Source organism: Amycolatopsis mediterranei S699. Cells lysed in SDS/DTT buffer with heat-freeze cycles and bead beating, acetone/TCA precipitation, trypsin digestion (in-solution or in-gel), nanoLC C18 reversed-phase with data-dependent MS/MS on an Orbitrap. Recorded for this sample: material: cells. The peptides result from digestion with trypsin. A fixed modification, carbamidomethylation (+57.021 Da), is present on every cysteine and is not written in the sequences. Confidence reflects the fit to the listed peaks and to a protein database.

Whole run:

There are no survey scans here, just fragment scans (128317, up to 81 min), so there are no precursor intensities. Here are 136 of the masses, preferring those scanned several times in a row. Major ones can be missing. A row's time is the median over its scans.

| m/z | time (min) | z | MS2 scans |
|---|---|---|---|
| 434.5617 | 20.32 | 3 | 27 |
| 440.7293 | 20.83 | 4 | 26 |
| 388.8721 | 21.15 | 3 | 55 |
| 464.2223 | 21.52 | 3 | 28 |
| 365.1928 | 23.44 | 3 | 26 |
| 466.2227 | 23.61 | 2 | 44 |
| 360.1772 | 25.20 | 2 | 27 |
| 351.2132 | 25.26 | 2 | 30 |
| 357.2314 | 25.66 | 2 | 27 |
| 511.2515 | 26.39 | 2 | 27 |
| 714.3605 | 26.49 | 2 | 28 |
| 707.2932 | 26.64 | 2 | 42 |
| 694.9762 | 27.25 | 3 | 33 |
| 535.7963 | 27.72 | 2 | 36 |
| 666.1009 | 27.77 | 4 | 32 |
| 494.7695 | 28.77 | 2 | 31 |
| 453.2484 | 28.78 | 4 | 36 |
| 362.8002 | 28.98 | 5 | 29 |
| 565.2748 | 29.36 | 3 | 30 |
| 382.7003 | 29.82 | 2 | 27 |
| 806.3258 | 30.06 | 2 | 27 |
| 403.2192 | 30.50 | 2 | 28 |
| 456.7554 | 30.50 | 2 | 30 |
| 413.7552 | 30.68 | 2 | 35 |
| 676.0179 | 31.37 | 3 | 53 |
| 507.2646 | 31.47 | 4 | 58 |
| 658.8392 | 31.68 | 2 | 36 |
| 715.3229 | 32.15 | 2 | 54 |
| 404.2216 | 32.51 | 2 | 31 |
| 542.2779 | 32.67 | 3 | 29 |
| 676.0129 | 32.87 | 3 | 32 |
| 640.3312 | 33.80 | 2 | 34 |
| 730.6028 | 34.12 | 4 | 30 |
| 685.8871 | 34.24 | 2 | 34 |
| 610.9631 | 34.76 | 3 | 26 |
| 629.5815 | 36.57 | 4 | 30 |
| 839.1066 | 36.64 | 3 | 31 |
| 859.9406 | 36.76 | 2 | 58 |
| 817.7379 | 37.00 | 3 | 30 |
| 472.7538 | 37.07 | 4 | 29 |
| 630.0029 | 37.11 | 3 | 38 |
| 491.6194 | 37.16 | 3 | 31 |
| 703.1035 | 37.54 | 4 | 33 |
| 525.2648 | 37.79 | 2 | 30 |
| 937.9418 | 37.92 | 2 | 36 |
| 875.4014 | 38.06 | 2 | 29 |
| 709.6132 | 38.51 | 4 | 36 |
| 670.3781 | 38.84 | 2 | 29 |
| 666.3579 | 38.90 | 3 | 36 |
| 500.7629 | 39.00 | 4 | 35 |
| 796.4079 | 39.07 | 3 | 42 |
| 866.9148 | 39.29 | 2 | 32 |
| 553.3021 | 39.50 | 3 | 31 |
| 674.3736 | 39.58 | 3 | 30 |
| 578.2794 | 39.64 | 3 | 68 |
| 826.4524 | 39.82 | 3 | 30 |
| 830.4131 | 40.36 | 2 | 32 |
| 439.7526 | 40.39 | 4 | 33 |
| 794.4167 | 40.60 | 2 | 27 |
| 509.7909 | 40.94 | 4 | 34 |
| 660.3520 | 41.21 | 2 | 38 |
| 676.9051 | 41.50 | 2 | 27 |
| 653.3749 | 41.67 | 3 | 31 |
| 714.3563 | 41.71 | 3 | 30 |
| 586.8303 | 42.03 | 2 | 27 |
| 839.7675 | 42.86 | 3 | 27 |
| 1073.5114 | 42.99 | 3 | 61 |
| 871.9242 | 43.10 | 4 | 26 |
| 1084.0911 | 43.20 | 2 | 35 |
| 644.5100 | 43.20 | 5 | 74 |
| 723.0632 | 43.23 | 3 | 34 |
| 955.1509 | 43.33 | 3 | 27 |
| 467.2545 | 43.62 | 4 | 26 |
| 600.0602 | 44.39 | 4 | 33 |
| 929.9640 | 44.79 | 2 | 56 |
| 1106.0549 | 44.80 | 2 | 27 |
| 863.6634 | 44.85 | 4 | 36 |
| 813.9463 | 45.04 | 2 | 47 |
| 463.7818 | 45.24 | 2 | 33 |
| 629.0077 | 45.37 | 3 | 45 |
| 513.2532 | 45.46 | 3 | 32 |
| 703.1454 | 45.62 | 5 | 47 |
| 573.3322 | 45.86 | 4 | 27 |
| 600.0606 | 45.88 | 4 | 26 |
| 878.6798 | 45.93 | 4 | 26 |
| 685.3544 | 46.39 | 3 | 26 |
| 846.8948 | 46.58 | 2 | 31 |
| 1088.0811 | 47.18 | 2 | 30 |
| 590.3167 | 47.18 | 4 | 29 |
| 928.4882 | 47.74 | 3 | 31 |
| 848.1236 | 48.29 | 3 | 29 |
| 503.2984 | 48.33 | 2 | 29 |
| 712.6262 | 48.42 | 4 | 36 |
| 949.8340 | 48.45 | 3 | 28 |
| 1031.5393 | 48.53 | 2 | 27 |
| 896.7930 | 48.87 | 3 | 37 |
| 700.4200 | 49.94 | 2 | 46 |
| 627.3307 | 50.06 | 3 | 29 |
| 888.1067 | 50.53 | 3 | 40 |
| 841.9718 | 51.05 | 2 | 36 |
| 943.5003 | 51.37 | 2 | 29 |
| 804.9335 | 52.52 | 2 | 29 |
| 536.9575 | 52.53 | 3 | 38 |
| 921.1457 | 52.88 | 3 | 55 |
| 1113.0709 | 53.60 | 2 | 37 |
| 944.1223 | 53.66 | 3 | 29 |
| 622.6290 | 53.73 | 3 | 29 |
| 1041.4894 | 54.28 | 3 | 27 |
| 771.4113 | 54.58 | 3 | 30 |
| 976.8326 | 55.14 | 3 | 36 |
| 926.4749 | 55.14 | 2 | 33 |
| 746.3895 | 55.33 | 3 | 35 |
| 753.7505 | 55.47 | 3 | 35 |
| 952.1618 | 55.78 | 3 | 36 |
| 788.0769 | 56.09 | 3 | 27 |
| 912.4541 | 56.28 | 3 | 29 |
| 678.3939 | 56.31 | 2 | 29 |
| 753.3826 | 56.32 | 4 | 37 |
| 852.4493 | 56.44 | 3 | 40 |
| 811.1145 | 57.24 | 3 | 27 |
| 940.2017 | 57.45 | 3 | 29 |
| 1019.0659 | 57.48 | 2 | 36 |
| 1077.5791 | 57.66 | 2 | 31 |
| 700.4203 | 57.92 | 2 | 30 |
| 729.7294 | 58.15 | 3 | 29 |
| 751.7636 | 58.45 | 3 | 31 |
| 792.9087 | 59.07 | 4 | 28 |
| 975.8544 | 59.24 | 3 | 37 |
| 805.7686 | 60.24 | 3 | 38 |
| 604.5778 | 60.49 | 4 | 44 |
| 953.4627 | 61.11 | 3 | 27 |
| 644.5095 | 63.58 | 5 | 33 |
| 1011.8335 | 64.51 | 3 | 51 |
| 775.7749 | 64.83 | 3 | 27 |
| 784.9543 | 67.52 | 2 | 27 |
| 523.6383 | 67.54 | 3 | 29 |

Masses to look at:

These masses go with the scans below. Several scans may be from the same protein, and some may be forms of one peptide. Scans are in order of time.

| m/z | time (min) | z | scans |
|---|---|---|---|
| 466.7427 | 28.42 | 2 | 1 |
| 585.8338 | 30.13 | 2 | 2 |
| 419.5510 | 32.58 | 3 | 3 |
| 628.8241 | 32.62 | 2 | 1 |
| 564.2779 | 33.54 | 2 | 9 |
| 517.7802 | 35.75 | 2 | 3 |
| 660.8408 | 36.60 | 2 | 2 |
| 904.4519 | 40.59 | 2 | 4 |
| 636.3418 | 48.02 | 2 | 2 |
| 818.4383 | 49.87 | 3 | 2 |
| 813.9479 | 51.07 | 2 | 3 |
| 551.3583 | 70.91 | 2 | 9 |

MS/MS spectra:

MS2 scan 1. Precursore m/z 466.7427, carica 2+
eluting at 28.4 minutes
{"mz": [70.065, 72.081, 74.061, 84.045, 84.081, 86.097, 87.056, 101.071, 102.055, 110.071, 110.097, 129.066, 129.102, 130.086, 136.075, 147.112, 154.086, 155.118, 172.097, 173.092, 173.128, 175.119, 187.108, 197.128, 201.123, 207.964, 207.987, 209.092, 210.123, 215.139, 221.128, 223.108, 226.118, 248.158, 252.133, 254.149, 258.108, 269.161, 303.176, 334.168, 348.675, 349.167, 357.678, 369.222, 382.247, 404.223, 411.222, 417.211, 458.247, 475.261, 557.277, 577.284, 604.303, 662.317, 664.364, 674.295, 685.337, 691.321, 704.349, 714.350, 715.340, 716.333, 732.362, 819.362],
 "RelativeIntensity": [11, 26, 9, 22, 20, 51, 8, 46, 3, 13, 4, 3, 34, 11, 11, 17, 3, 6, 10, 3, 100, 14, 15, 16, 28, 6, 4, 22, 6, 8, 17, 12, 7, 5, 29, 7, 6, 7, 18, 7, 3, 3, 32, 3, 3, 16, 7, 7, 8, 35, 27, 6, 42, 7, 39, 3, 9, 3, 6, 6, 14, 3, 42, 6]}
Candidates:
1) SLQEATGAR | confident
From: Trk system potassium uptake protein TrkA (RAM_13275, A0A9R0U835)
What each peak is: 175.119 is y1; 303.176 is y3; 404.223 is y4; 475.261 is y5; 604.303 is y6; 732.362 is y7; 201.123 is b2; 714.350 is y7-H2O; 715.340 is y7-NH3; 357.678 is y7-H2O^2; 173.128 is a2; 129.066 is internal GA; 173.092 is internal AT; 258.108 is internal QE; 74.061 is T immonium; 84.045 is E-H2O immonium; 86.097 is L/I immonium; 101.071 is Q immonium; 102.055 is E immonium

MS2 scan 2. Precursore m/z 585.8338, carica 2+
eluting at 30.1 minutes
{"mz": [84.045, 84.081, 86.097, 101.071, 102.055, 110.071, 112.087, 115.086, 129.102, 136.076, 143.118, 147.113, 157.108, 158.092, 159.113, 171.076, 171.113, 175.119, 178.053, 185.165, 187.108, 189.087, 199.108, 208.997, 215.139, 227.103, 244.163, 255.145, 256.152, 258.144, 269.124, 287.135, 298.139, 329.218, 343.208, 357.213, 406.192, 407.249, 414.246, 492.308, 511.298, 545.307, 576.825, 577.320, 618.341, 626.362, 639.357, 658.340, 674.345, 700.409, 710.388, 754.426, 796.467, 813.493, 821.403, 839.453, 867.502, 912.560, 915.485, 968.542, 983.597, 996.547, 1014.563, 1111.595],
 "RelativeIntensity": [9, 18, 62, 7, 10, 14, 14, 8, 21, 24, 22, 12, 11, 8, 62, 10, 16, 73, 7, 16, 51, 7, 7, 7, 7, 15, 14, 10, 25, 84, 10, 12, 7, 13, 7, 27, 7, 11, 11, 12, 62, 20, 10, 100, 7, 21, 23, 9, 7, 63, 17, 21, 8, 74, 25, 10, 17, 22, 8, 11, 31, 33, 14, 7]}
Candidates:
1) RVQIEAGIER | confident
From: Trk system potassium uptake protein TrkA (RAM_13275, A0A9R0U835)
What each peak is: 175.119 is y1; 545.307 is y5; 674.345 is y6; 915.485 is y8; 1014.563 is y9; 626.362 is b5; 754.426 is b7; 867.502 is b8; 996.547 is b9; 157.108 is y1-H2O; 158.092 is y1-NH3; 287.135 is y2-NH3; 576.825 is p-H2O^2; 577.320 is p-NH3^2; 84.045 is E-H2O immonium; 86.097 is L/I immonium; 101.071 is Q immonium; 102.055 is E immonium; 112.087 is R-NH3 immonium
Likely also present: SVAVINSVRPK, charge 2, m/z 585.35; its peaks: 147.113 is y1; 187.108 is b2; 244.163 is y2; 258.144 is b3; 357.213 is b4; 700.409 is y6; 813.493 is y7; 912.560 is y8; 983.597 is y9

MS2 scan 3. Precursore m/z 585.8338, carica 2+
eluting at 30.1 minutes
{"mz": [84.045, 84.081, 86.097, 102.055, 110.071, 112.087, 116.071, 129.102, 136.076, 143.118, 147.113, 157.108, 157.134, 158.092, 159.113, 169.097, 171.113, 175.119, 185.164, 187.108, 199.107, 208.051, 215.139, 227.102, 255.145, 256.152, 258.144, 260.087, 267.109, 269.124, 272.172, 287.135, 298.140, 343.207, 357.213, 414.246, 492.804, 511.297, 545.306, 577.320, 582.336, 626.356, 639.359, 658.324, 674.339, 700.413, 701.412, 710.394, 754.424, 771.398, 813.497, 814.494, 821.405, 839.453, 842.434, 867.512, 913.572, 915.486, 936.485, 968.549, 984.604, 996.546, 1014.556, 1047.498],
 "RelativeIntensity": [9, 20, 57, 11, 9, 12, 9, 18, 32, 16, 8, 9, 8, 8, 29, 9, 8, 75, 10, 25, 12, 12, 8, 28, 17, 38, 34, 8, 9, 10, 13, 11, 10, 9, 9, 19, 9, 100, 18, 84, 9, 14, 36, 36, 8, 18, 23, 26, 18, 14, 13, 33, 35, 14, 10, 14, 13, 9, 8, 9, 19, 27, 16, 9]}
Same precursor as scan 2 and at about the same time. Recurring here: scan 2's b7, b8, b9, y1, y5, y6, y8 and y9.
Candidates:
1) RVQIEAGIER | confident
From: Trk system potassium uptake protein TrkA (RAM_13275, A0A9R0U835)
What each peak is: 175.119 is y1; 545.306 is y5; 674.339 is y6; 915.486 is y8; 1014.556 is y9; 626.356 is b5; 754.424 is b7; 867.512 is b8; 996.546 is b9; 157.108 is y1-H2O; 158.092 is y1-NH3; 287.135 is y2-NH3; 968.549 is a9; 577.320 is p-NH3^2; 84.045 is E-H2O immonium; 86.097 is L/I immonium; 102.055 is E immonium; 112.087 is R-NH3 immonium
Likely also present: KVATEEYPEAGAPAAPR, charge 3, m/z 586.30; its peaks: 272.172 is y2; 343.207 is y3; 414.246 is y4; 511.297 is y5; 582.336 is y6; 639.359 is y7; 710.394 is y8; 821.405 is b7; 936.485 is y10; 1047.498 is b9

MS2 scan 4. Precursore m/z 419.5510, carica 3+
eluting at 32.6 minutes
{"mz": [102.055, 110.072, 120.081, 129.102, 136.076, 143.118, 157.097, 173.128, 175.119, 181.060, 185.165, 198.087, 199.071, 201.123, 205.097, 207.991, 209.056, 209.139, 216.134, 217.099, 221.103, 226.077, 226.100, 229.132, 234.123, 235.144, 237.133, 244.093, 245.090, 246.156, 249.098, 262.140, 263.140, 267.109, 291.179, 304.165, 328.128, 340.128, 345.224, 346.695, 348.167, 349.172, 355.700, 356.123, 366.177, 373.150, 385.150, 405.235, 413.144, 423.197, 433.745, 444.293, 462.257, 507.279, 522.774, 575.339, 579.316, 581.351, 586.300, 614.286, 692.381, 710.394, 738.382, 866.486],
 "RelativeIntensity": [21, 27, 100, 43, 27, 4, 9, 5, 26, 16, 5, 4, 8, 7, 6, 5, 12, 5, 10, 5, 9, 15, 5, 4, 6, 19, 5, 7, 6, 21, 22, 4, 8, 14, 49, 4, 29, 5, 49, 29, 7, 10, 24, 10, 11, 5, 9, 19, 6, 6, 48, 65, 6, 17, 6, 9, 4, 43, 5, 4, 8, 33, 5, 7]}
Candidates:
1) ENFGVEHVVAR | confident
From: Trk system potassium uptake protein TrkA (RAM_13275, A0A9R0U835)
What each peak is: 175.119 is y1; 246.156 is y2; 345.224 is y3; 444.293 is y4; 581.351 is y5; 291.179 is y5^2; 710.394 is y6; 355.700 is y6^2; 405.235 is y7^2; 866.486 is y8; 433.745 is y8^2; 507.279 is y9^2; 244.093 is b2; 229.132 is y2-NH3; 692.381 is y6-H2O; 346.695 is y6-H2O^2; 373.150 is b3-H2O; 102.055 is a1; 129.102 is internal GV-CO; 157.097 is internal GV; 205.097 is internal FG; 209.139 is internal HV-CO; 237.133 is internal HV; 249.098 is internal EH-H2O; 267.109 is internal EH; 304.165 is internal FGV; 348.167 is internal VEH-H2O; 366.177 is internal VEH; 423.197 is internal GVEH; 110.072 is H immonium; 120.081 is F immonium

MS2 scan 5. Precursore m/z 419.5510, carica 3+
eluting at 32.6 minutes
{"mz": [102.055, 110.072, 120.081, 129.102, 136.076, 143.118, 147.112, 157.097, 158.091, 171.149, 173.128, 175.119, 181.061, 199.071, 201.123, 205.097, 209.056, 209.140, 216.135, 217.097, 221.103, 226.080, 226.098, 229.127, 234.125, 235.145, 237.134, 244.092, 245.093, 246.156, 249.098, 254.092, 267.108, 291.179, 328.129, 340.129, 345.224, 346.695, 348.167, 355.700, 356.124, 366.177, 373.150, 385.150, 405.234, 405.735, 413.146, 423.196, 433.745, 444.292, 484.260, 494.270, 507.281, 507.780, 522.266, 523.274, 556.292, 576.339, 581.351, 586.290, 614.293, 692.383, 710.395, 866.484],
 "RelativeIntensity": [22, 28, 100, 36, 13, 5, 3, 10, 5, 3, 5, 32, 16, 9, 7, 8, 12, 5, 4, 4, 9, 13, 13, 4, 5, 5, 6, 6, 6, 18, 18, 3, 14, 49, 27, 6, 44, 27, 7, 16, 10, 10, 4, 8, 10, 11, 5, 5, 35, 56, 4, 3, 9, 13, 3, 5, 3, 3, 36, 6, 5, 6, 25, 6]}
Same precursor as scan 4 and at about the same time. The peaks in common include that scan's y5, y5^2, y6, y6^2, y7^2, y8, y8^2 and y9^2.
Candidates:
1) ENFGVEHVVAR | confident
From: Trk system potassium uptake protein TrkA (RAM_13275, A0A9R0U835)
What each peak is: 175.119 is y1; 246.156 is y2; 345.224 is y3; 444.292 is y4; 581.351 is y5; 291.179 is y5^2; 710.395 is y6; 355.700 is y6^2; 405.234 is y7^2; 866.484 is y8; 433.745 is y8^2; 507.281 is y9^2; 244.092 is b2; 158.091 is y1-NH3; 229.127 is y2-NH3; 692.383 is y6-H2O; 346.695 is y6-H2O^2; 226.080 is b2-H2O; 373.150 is b3-H2O; 102.055 is a1; 129.102 is internal GV-CO; 157.097 is internal GV; 205.097 is internal FG; 209.140 is internal HV-CO; 237.134 is internal HV; 249.098 is internal EH-H2O; 267.108 is internal EH; 348.167 is internal VEH-H2O; 366.177 is internal VEH; 423.196 is internal GVEH; 110.072 is H immonium; 120.081 is F immonium

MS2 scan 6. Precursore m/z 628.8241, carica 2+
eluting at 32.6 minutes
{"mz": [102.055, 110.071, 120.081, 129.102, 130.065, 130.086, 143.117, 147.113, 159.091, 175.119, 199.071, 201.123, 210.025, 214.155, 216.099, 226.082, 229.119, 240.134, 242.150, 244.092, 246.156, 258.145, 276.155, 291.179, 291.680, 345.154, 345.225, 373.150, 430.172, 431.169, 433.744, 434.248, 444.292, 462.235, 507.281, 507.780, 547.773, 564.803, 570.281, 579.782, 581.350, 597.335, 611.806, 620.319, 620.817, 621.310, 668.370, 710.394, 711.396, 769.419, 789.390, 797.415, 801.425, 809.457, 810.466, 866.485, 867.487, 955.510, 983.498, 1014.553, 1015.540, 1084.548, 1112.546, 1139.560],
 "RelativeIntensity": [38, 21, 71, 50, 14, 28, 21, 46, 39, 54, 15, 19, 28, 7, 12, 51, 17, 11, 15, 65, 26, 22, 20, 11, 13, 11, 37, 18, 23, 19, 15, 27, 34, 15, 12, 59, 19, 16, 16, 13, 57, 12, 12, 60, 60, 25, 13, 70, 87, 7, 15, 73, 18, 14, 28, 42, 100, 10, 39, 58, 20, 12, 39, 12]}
The same neutral mass as scan 4, at another charge and at about the same time. Recurring here: that scan's y3, y4, y5, y5^2, y6, y8, y8^2 and y9^2.
Candidates:
1) ENFGVEHVVAR | confident
From: Trk system potassium uptake protein TrkA (RAM_13275, A0A9R0U835)
What each peak is: 175.119 is y1; 246.156 is y2; 345.225 is y3; 444.292 is y4; 581.350 is y5; 291.179 is y5^2; 710.394 is y6; 809.457 is y7; 866.485 is y8; 433.744 is y8^2; 507.281 is y9^2; 244.092 is b2; 226.082 is b2-H2O; 373.150 is b3-H2O; 430.172 is b4-H2O; 102.055 is a1; 216.099 is a2; 110.071 is H immonium; 120.081 is F immonium

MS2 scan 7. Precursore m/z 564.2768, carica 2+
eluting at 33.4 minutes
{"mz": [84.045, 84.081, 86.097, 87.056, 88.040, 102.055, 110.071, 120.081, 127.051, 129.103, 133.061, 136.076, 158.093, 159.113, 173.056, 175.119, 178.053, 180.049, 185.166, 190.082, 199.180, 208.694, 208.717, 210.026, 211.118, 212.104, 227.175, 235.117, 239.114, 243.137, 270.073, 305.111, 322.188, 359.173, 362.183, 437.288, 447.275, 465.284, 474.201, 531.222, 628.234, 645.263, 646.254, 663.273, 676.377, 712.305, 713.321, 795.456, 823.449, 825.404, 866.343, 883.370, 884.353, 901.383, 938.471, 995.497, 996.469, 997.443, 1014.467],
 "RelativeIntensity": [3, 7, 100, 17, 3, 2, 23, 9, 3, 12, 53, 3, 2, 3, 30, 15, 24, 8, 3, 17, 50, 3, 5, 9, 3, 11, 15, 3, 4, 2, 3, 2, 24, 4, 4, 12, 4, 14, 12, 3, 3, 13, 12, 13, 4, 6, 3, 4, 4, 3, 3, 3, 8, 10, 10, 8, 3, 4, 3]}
Candidates: no confident match

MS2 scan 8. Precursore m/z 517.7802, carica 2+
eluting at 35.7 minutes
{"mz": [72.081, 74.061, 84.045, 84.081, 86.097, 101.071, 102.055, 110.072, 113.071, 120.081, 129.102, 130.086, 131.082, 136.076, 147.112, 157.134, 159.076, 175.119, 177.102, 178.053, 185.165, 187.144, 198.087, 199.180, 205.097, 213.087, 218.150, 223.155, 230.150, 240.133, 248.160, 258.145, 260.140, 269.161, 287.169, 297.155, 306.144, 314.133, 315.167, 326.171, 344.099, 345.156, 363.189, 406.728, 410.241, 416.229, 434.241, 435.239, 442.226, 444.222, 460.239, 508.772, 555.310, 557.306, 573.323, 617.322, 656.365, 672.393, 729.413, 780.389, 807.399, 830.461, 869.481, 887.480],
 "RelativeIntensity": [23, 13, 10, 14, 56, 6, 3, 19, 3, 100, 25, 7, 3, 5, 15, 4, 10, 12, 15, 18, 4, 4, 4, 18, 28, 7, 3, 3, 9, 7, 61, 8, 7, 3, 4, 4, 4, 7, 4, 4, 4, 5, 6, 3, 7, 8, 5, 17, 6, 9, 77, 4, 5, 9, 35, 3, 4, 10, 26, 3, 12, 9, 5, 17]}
Candidates:
1) FGTGVLPDTK | confident
From: Trk system potassium uptake protein TrkA (RAM_13275, A0A9R0U835)
What each peak is: 147.112 is y1; 248.160 is y2; 363.189 is y3; 460.239 is y4; 573.323 is y5; 287.169 is y5^2; 672.393 is y6; 729.413 is y7; 830.461 is y8; 887.480 is y9; 205.097 is b2; 306.144 is b3; 129.102 is y1-H2O; 130.086 is y1-NH3; 230.150 is y2-H2O; 442.226 is y4-H2O; 555.310 is y5-H2O; 406.728 is y8-H2O^2; 435.239 is y9-H2O^2; 345.156 is b4-H2O; 444.222 is b5-H2O; 557.306 is b6-H2O; 177.102 is a2; 508.772 is p-H2O^2; 131.082 is internal GT-CO; 159.076 is internal GT; 213.087 is internal PD; 240.133 is internal TGV-H2O; 258.145 is internal TGV; 314.133 is internal PDT; 315.167 is internal GTGV; 326.171 is internal LPD; 72.081 is V immonium; 74.061 is T immonium; 84.081 is K-NH3 immonium; 86.097 is L/I immonium; 120.081 is F immonium

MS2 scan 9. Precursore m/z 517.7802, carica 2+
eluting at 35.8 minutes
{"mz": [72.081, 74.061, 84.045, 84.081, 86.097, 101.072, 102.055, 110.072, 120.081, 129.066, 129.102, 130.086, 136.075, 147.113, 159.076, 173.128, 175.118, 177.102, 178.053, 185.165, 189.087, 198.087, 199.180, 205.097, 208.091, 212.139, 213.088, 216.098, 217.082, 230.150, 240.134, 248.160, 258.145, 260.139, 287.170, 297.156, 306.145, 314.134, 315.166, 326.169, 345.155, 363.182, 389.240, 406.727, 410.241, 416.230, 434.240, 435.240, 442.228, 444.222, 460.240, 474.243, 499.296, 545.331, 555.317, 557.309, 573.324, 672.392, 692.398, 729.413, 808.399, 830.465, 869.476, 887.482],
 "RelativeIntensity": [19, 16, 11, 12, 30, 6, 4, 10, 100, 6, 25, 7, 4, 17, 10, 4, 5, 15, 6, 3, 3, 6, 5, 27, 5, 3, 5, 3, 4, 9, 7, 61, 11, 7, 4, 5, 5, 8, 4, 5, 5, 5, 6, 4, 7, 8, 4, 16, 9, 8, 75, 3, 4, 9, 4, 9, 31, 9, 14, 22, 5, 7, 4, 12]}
Same precursor as scan 8 and at about the same time. Recurring here: scan 8's y1, y2, y4, y5, y6, y7, y8 and y9.
Candidates:
1) FGTGVLPDTK | confident
From: Trk system potassium uptake protein TrkA (RAM_13275, A0A9R0U835)
What each peak is: 147.113 is y1; 248.160 is y2; 460.240 is y4; 573.324 is y5; 672.392 is y6; 729.413 is y7; 830.465 is y8; 887.482 is y9; 205.097 is b2; 306.145 is b3; 129.102 is y1-H2O; 130.086 is y1-NH3; 230.150 is y2-H2O; 442.228 is y4-H2O; 555.317 is y5-H2O; 406.727 is y8-H2O^2; 869.476 is y9-H2O; 435.240 is y9-H2O^2; 345.155 is b4-H2O; 444.222 is b5-H2O; 557.309 is b6-H2O; 177.102 is a2; 159.076 is internal GT; 189.087 is internal DT-CO; 213.088 is internal PD; 217.082 is internal DT; 240.134 is internal TGV-H2O; 258.145 is internal TGV; 314.134 is internal PDT; 315.166 is internal GTGV; 326.169 is internal LPD; 72.081 is V immonium; 74.061 is T immonium; 84.081 is K-NH3 immonium; 86.097 is L/I immonium; 120.081 is F immonium
Likely also present: AGSEFGVLEK, charge 2, m/z 518.77; its peaks: 129.066 is b2; 216.098 is b3; 389.240 is y3; 545.331 is y5; 692.398 is y6

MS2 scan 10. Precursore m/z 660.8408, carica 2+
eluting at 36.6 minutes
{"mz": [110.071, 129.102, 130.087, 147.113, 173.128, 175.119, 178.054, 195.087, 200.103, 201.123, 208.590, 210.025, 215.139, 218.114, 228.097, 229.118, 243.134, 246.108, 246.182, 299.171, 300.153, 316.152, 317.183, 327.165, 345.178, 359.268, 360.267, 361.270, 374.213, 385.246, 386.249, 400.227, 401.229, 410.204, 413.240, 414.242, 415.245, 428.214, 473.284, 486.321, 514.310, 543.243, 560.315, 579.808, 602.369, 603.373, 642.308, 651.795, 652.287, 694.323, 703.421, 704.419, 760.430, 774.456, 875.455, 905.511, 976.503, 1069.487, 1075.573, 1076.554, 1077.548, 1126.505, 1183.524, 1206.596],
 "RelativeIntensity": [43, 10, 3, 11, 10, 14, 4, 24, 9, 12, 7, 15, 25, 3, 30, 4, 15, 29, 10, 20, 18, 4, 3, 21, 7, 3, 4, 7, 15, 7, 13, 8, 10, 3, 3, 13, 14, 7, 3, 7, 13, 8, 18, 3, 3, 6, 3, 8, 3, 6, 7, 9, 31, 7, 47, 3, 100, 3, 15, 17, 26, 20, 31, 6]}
Candidates:
1) SGTVTDVTSVAQR | confident
From: Trk system potassium uptake protein TrkA (RAM_13275, A0A9R0U835)
What each peak is: 175.119 is y1; 374.213 is y3; 473.284 is y4; 560.315 is y5; 760.430 is y7; 875.455 is y8; 976.503 is y9; 1075.573 is y10; 246.108 is b3; 345.178 is b4; 579.808 is y11-H2O^2; 228.097 is b3-H2O; 327.165 is b4-H2O; 428.214 is b5-H2O; 543.243 is b6-H2O; 642.308 is b7-H2O; 218.114 is a3; 317.183 is a4; 173.128 is internal TV-CO; 200.103 is internal AQ; 201.123 is internal TV; 299.171 is internal VAQ; 316.152 is internal VTD
Likely also present: HGGGGGGFGGGGFGSR, charge 2, m/z 660.79; its peaks: 195.087 is b2; 694.323 is y8; 1069.487 is y13; 1126.505 is y14; 1183.524 is y15

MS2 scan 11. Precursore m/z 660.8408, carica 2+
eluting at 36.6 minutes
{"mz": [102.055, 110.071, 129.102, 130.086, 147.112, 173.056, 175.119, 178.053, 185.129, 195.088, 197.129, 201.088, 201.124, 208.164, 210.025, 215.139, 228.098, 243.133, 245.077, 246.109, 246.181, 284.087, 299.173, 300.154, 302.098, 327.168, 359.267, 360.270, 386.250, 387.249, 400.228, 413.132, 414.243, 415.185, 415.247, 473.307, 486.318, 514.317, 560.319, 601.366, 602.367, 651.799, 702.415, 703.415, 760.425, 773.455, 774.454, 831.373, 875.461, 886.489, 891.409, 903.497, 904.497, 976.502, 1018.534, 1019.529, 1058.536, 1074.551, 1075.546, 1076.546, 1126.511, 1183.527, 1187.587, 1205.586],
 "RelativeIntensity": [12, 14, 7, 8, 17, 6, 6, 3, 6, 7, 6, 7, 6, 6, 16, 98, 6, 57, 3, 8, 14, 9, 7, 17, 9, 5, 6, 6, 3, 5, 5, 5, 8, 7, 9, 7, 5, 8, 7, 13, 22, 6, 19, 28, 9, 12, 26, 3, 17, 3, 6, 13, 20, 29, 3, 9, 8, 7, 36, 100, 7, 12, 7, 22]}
The same precursor as scan 10 and at about the same time. Recurring here: that scan's b3, y1, y5, y7, y8 and y9.
Candidates:
1) SGTVTDVTSVAQR | probable
From: Trk system potassium uptake protein TrkA (RAM_13275, A0A9R0U835)
What each peak is: 175.119 is y1; 560.319 is y5; 760.425 is y7; 875.461 is y8; 976.502 is y9; 246.109 is b3; 1058.536 is y10-NH3; 228.098 is b3-H2O; 327.168 is b4-H2O

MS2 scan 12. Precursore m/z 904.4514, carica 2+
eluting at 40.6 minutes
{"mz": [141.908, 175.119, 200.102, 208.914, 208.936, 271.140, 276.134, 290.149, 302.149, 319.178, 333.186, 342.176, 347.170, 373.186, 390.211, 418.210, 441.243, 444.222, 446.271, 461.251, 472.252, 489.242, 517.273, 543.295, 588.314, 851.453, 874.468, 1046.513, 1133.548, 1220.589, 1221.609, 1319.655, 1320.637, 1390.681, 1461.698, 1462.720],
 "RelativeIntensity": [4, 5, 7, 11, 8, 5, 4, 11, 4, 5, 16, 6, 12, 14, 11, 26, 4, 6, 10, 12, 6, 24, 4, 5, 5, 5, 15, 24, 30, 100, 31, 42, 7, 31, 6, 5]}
Candidates:
1) AGAFAAVSSGDNSNIISAR | confident
From: Trk system potassium uptake protein TrkA (RAM_13275, A0A9R0U835)
What each peak is: 175.119 is y1; 333.186 is y3; 446.271 is y4; 874.468 is y8; 1046.513 is y10; 1133.548 is y11; 1220.589 is y12; 1319.655 is y13; 1390.681 is y14; 200.102 is b3; 347.170 is b4; 418.210 is b5; 489.242 is b6; 588.314 is b7; 319.178 is a4; 390.211 is a5; 461.251 is a6; 276.134 is internal GAF; 290.149 is internal AFA

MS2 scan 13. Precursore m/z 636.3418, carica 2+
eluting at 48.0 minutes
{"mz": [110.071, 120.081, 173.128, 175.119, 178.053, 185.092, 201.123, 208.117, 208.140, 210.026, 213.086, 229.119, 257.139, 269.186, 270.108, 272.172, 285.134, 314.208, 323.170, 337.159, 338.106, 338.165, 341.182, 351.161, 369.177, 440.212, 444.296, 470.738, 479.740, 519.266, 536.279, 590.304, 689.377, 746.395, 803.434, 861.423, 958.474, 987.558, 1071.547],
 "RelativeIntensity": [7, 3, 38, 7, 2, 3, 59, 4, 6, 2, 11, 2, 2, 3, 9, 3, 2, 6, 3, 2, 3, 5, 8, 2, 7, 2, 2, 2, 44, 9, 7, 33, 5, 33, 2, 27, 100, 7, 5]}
Candidates:
1) SLLPDGVASAWR | confident
From: Trk system potassium uptake protein TrkA (RAM_13275, A0A9R0U835)
What each peak is: 175.119 is y1; 519.266 is y4; 590.304 is y5; 689.377 is y6; 746.395 is y7; 861.423 is y8; 958.474 is y9; 479.740 is y9^2; 1071.547 is y10; 536.279 is y10^2; 201.123 is b2; 314.208 is b3; 470.738 is y9-H2O^2; 173.128 is a2; 185.092 is internal PD-CO; 213.086 is internal PD; 270.108 is internal PDG; 369.177 is internal PDGV; 440.212 is internal PDGVA

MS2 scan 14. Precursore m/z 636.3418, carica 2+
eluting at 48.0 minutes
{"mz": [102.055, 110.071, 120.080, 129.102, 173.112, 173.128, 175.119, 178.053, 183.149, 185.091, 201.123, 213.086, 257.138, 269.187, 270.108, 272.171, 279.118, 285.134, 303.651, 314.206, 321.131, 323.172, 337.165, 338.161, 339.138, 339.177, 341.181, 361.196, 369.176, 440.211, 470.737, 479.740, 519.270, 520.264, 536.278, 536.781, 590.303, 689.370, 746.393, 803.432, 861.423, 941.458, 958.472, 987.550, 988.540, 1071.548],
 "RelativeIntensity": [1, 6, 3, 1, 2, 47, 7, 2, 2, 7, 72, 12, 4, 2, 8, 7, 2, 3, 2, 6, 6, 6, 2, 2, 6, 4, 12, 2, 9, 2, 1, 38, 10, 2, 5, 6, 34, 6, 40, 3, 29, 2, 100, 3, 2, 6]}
The same precursor as scan 13 and at about the same time. The peaks in common include that scan's y5, y6, y7, y8, y9, y9^2, y10 and y10^2.
Candidates:
1) SLLPDGVASAWR | confident
From: Trk system potassium uptake protein TrkA (RAM_13275, A0A9R0U835)
What each peak is: 175.119 is y1; 361.196 is y2; 519.270 is y4; 590.303 is y5; 689.370 is y6; 746.393 is y7; 861.423 is y8; 958.472 is y9; 479.740 is y9^2; 1071.548 is y10; 536.278 is y10^2; 201.123 is b2; 314.206 is b3; 470.737 is y9-H2O^2; 173.128 is a2; 185.091 is internal PD-CO; 213.086 is internal PD; 270.108 is internal PDG; 369.176 is internal PDGV; 440.211 is internal PDGVA; 536.781 is y10^2 isotope

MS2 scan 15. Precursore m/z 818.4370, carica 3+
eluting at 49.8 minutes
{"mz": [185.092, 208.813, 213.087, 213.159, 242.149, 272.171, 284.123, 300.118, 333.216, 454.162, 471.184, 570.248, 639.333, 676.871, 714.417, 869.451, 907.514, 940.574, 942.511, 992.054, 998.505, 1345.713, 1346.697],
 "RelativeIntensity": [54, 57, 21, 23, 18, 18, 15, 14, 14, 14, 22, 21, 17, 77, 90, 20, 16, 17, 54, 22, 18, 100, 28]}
Candidates:
1) DPSGNVALLQLPLHEGWVGHSVK | probable
From: Trk system potassium uptake protein TrkA (RAM_13275, A0A9R0U835)
What each peak is: 333.216 is y3; 869.451 is y8; 998.505 is y9; 1345.713 is y12; 942.511 is y17^2; 992.054 is y18^2; 213.087 is b2; 300.118 is b3; 471.184 is b5; 570.248 is b6; 454.162 is b5-NH3; 185.092 is a2; 242.149 is internal LQ

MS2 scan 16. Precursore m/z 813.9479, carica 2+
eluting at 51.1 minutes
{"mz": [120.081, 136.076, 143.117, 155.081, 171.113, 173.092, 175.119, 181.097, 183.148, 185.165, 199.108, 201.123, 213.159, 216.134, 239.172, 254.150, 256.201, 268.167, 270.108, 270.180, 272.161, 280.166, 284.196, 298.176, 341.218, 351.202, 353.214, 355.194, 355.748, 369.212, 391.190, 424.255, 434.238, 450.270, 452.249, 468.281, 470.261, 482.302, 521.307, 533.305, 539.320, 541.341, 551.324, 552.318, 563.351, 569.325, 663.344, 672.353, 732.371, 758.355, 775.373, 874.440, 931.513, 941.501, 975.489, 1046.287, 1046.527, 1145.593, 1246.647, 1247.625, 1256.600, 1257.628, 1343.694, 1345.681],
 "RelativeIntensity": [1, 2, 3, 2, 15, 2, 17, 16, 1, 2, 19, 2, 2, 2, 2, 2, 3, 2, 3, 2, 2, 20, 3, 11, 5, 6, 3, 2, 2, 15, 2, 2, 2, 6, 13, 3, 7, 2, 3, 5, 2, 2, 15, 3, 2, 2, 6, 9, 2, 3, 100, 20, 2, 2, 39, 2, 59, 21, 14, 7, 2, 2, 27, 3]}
Candidates:
1) LGIPTVATVPWTTDR | confident
From: Trk system potassium uptake protein TrkA (RAM_13275, A0A9R0U835)
What each peak is: 175.119 is y1; 391.190 is y3; 775.373 is y6; 874.440 is y7; 975.489 is y8; 1046.527 is y9; 1145.593 is y10; 1246.647 is y11; 1343.694 is y12; 672.353 is y12^2; 171.113 is b2; 284.196 is b3; 482.302 is b5; 663.344 is y12-H2O^2; 563.351 is b6-H2O; 143.117 is a2; 256.201 is a3; 155.081 is internal AT-H2O; 173.092 is internal AT; 181.097 is internal PT-H2O; 199.108 is internal PT; 201.123 is internal TV; 254.150 is internal TVA-H2O; 268.167 is internal GIP; 272.161 is internal TVA; 280.166 is internal PTV-H2O; 298.176 is internal PTV; 369.212 is internal GIPT; 470.261 is internal PTVAT; 569.325 is internal PTVATV

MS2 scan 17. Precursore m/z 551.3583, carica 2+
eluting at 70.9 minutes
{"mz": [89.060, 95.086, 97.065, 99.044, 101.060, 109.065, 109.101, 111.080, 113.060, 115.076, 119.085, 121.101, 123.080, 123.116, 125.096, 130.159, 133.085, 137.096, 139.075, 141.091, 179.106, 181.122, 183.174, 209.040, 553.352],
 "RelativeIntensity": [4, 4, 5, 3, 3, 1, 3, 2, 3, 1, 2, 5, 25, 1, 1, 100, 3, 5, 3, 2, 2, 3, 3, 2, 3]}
Candidates: unidentified

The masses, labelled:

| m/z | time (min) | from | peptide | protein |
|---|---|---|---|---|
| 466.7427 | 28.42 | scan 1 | SLQEATGAR | Trk system potassium uptake protein TrkA (A0A9R0U835) |
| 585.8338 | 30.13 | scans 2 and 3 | RVQIEAGIER | Trk system potassium uptake protein TrkA (A0A9R0U835) |
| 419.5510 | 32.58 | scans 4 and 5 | ENFGVEHVVAR | Trk system potassium uptake protein TrkA (A0A9R0U835) |
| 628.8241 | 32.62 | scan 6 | ENFGVEHVVAR | Trk system potassium uptake protein TrkA (A0A9R0U835) |
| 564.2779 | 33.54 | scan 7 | unassigned | - |
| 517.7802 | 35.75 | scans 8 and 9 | FGTGVLPDTK | Trk system potassium uptake protein TrkA (A0A9R0U835) |
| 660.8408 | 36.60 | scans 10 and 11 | SGTVTDVTSVAQR | Trk system potassium uptake protein TrkA (A0A9R0U835) |
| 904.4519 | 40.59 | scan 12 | AGAFAAVSSGDNSNIISAR | Trk system potassium uptake protein TrkA (A0A9R0U835) |
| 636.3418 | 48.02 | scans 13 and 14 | SLLPDGVASAWR | Trk system potassium uptake protein TrkA (A0A9R0U835) |
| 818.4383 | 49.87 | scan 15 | DPSGNVALLQLPLHEGWVGHSVK | Trk system potassium uptake protein TrkA (A0A9R0U835) |
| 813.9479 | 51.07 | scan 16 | LGIPTVATVPWTTDR | Trk system potassium uptake protein TrkA (A0A9R0U835) |
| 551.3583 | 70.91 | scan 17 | unassigned | - |

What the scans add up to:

- Scans 1, 2, 3, 4, 5, 6, 8, 9, 10, 11, 12, 13, 14, 15 and 16: 9 peptides of Trk system potassium uptake protein TrkA (RAM_13275, A0A9R0U835). These scans cover residues 56-84, 88-98, 111-125, 129-172, 179-188 and 203-215 of its 221 residues.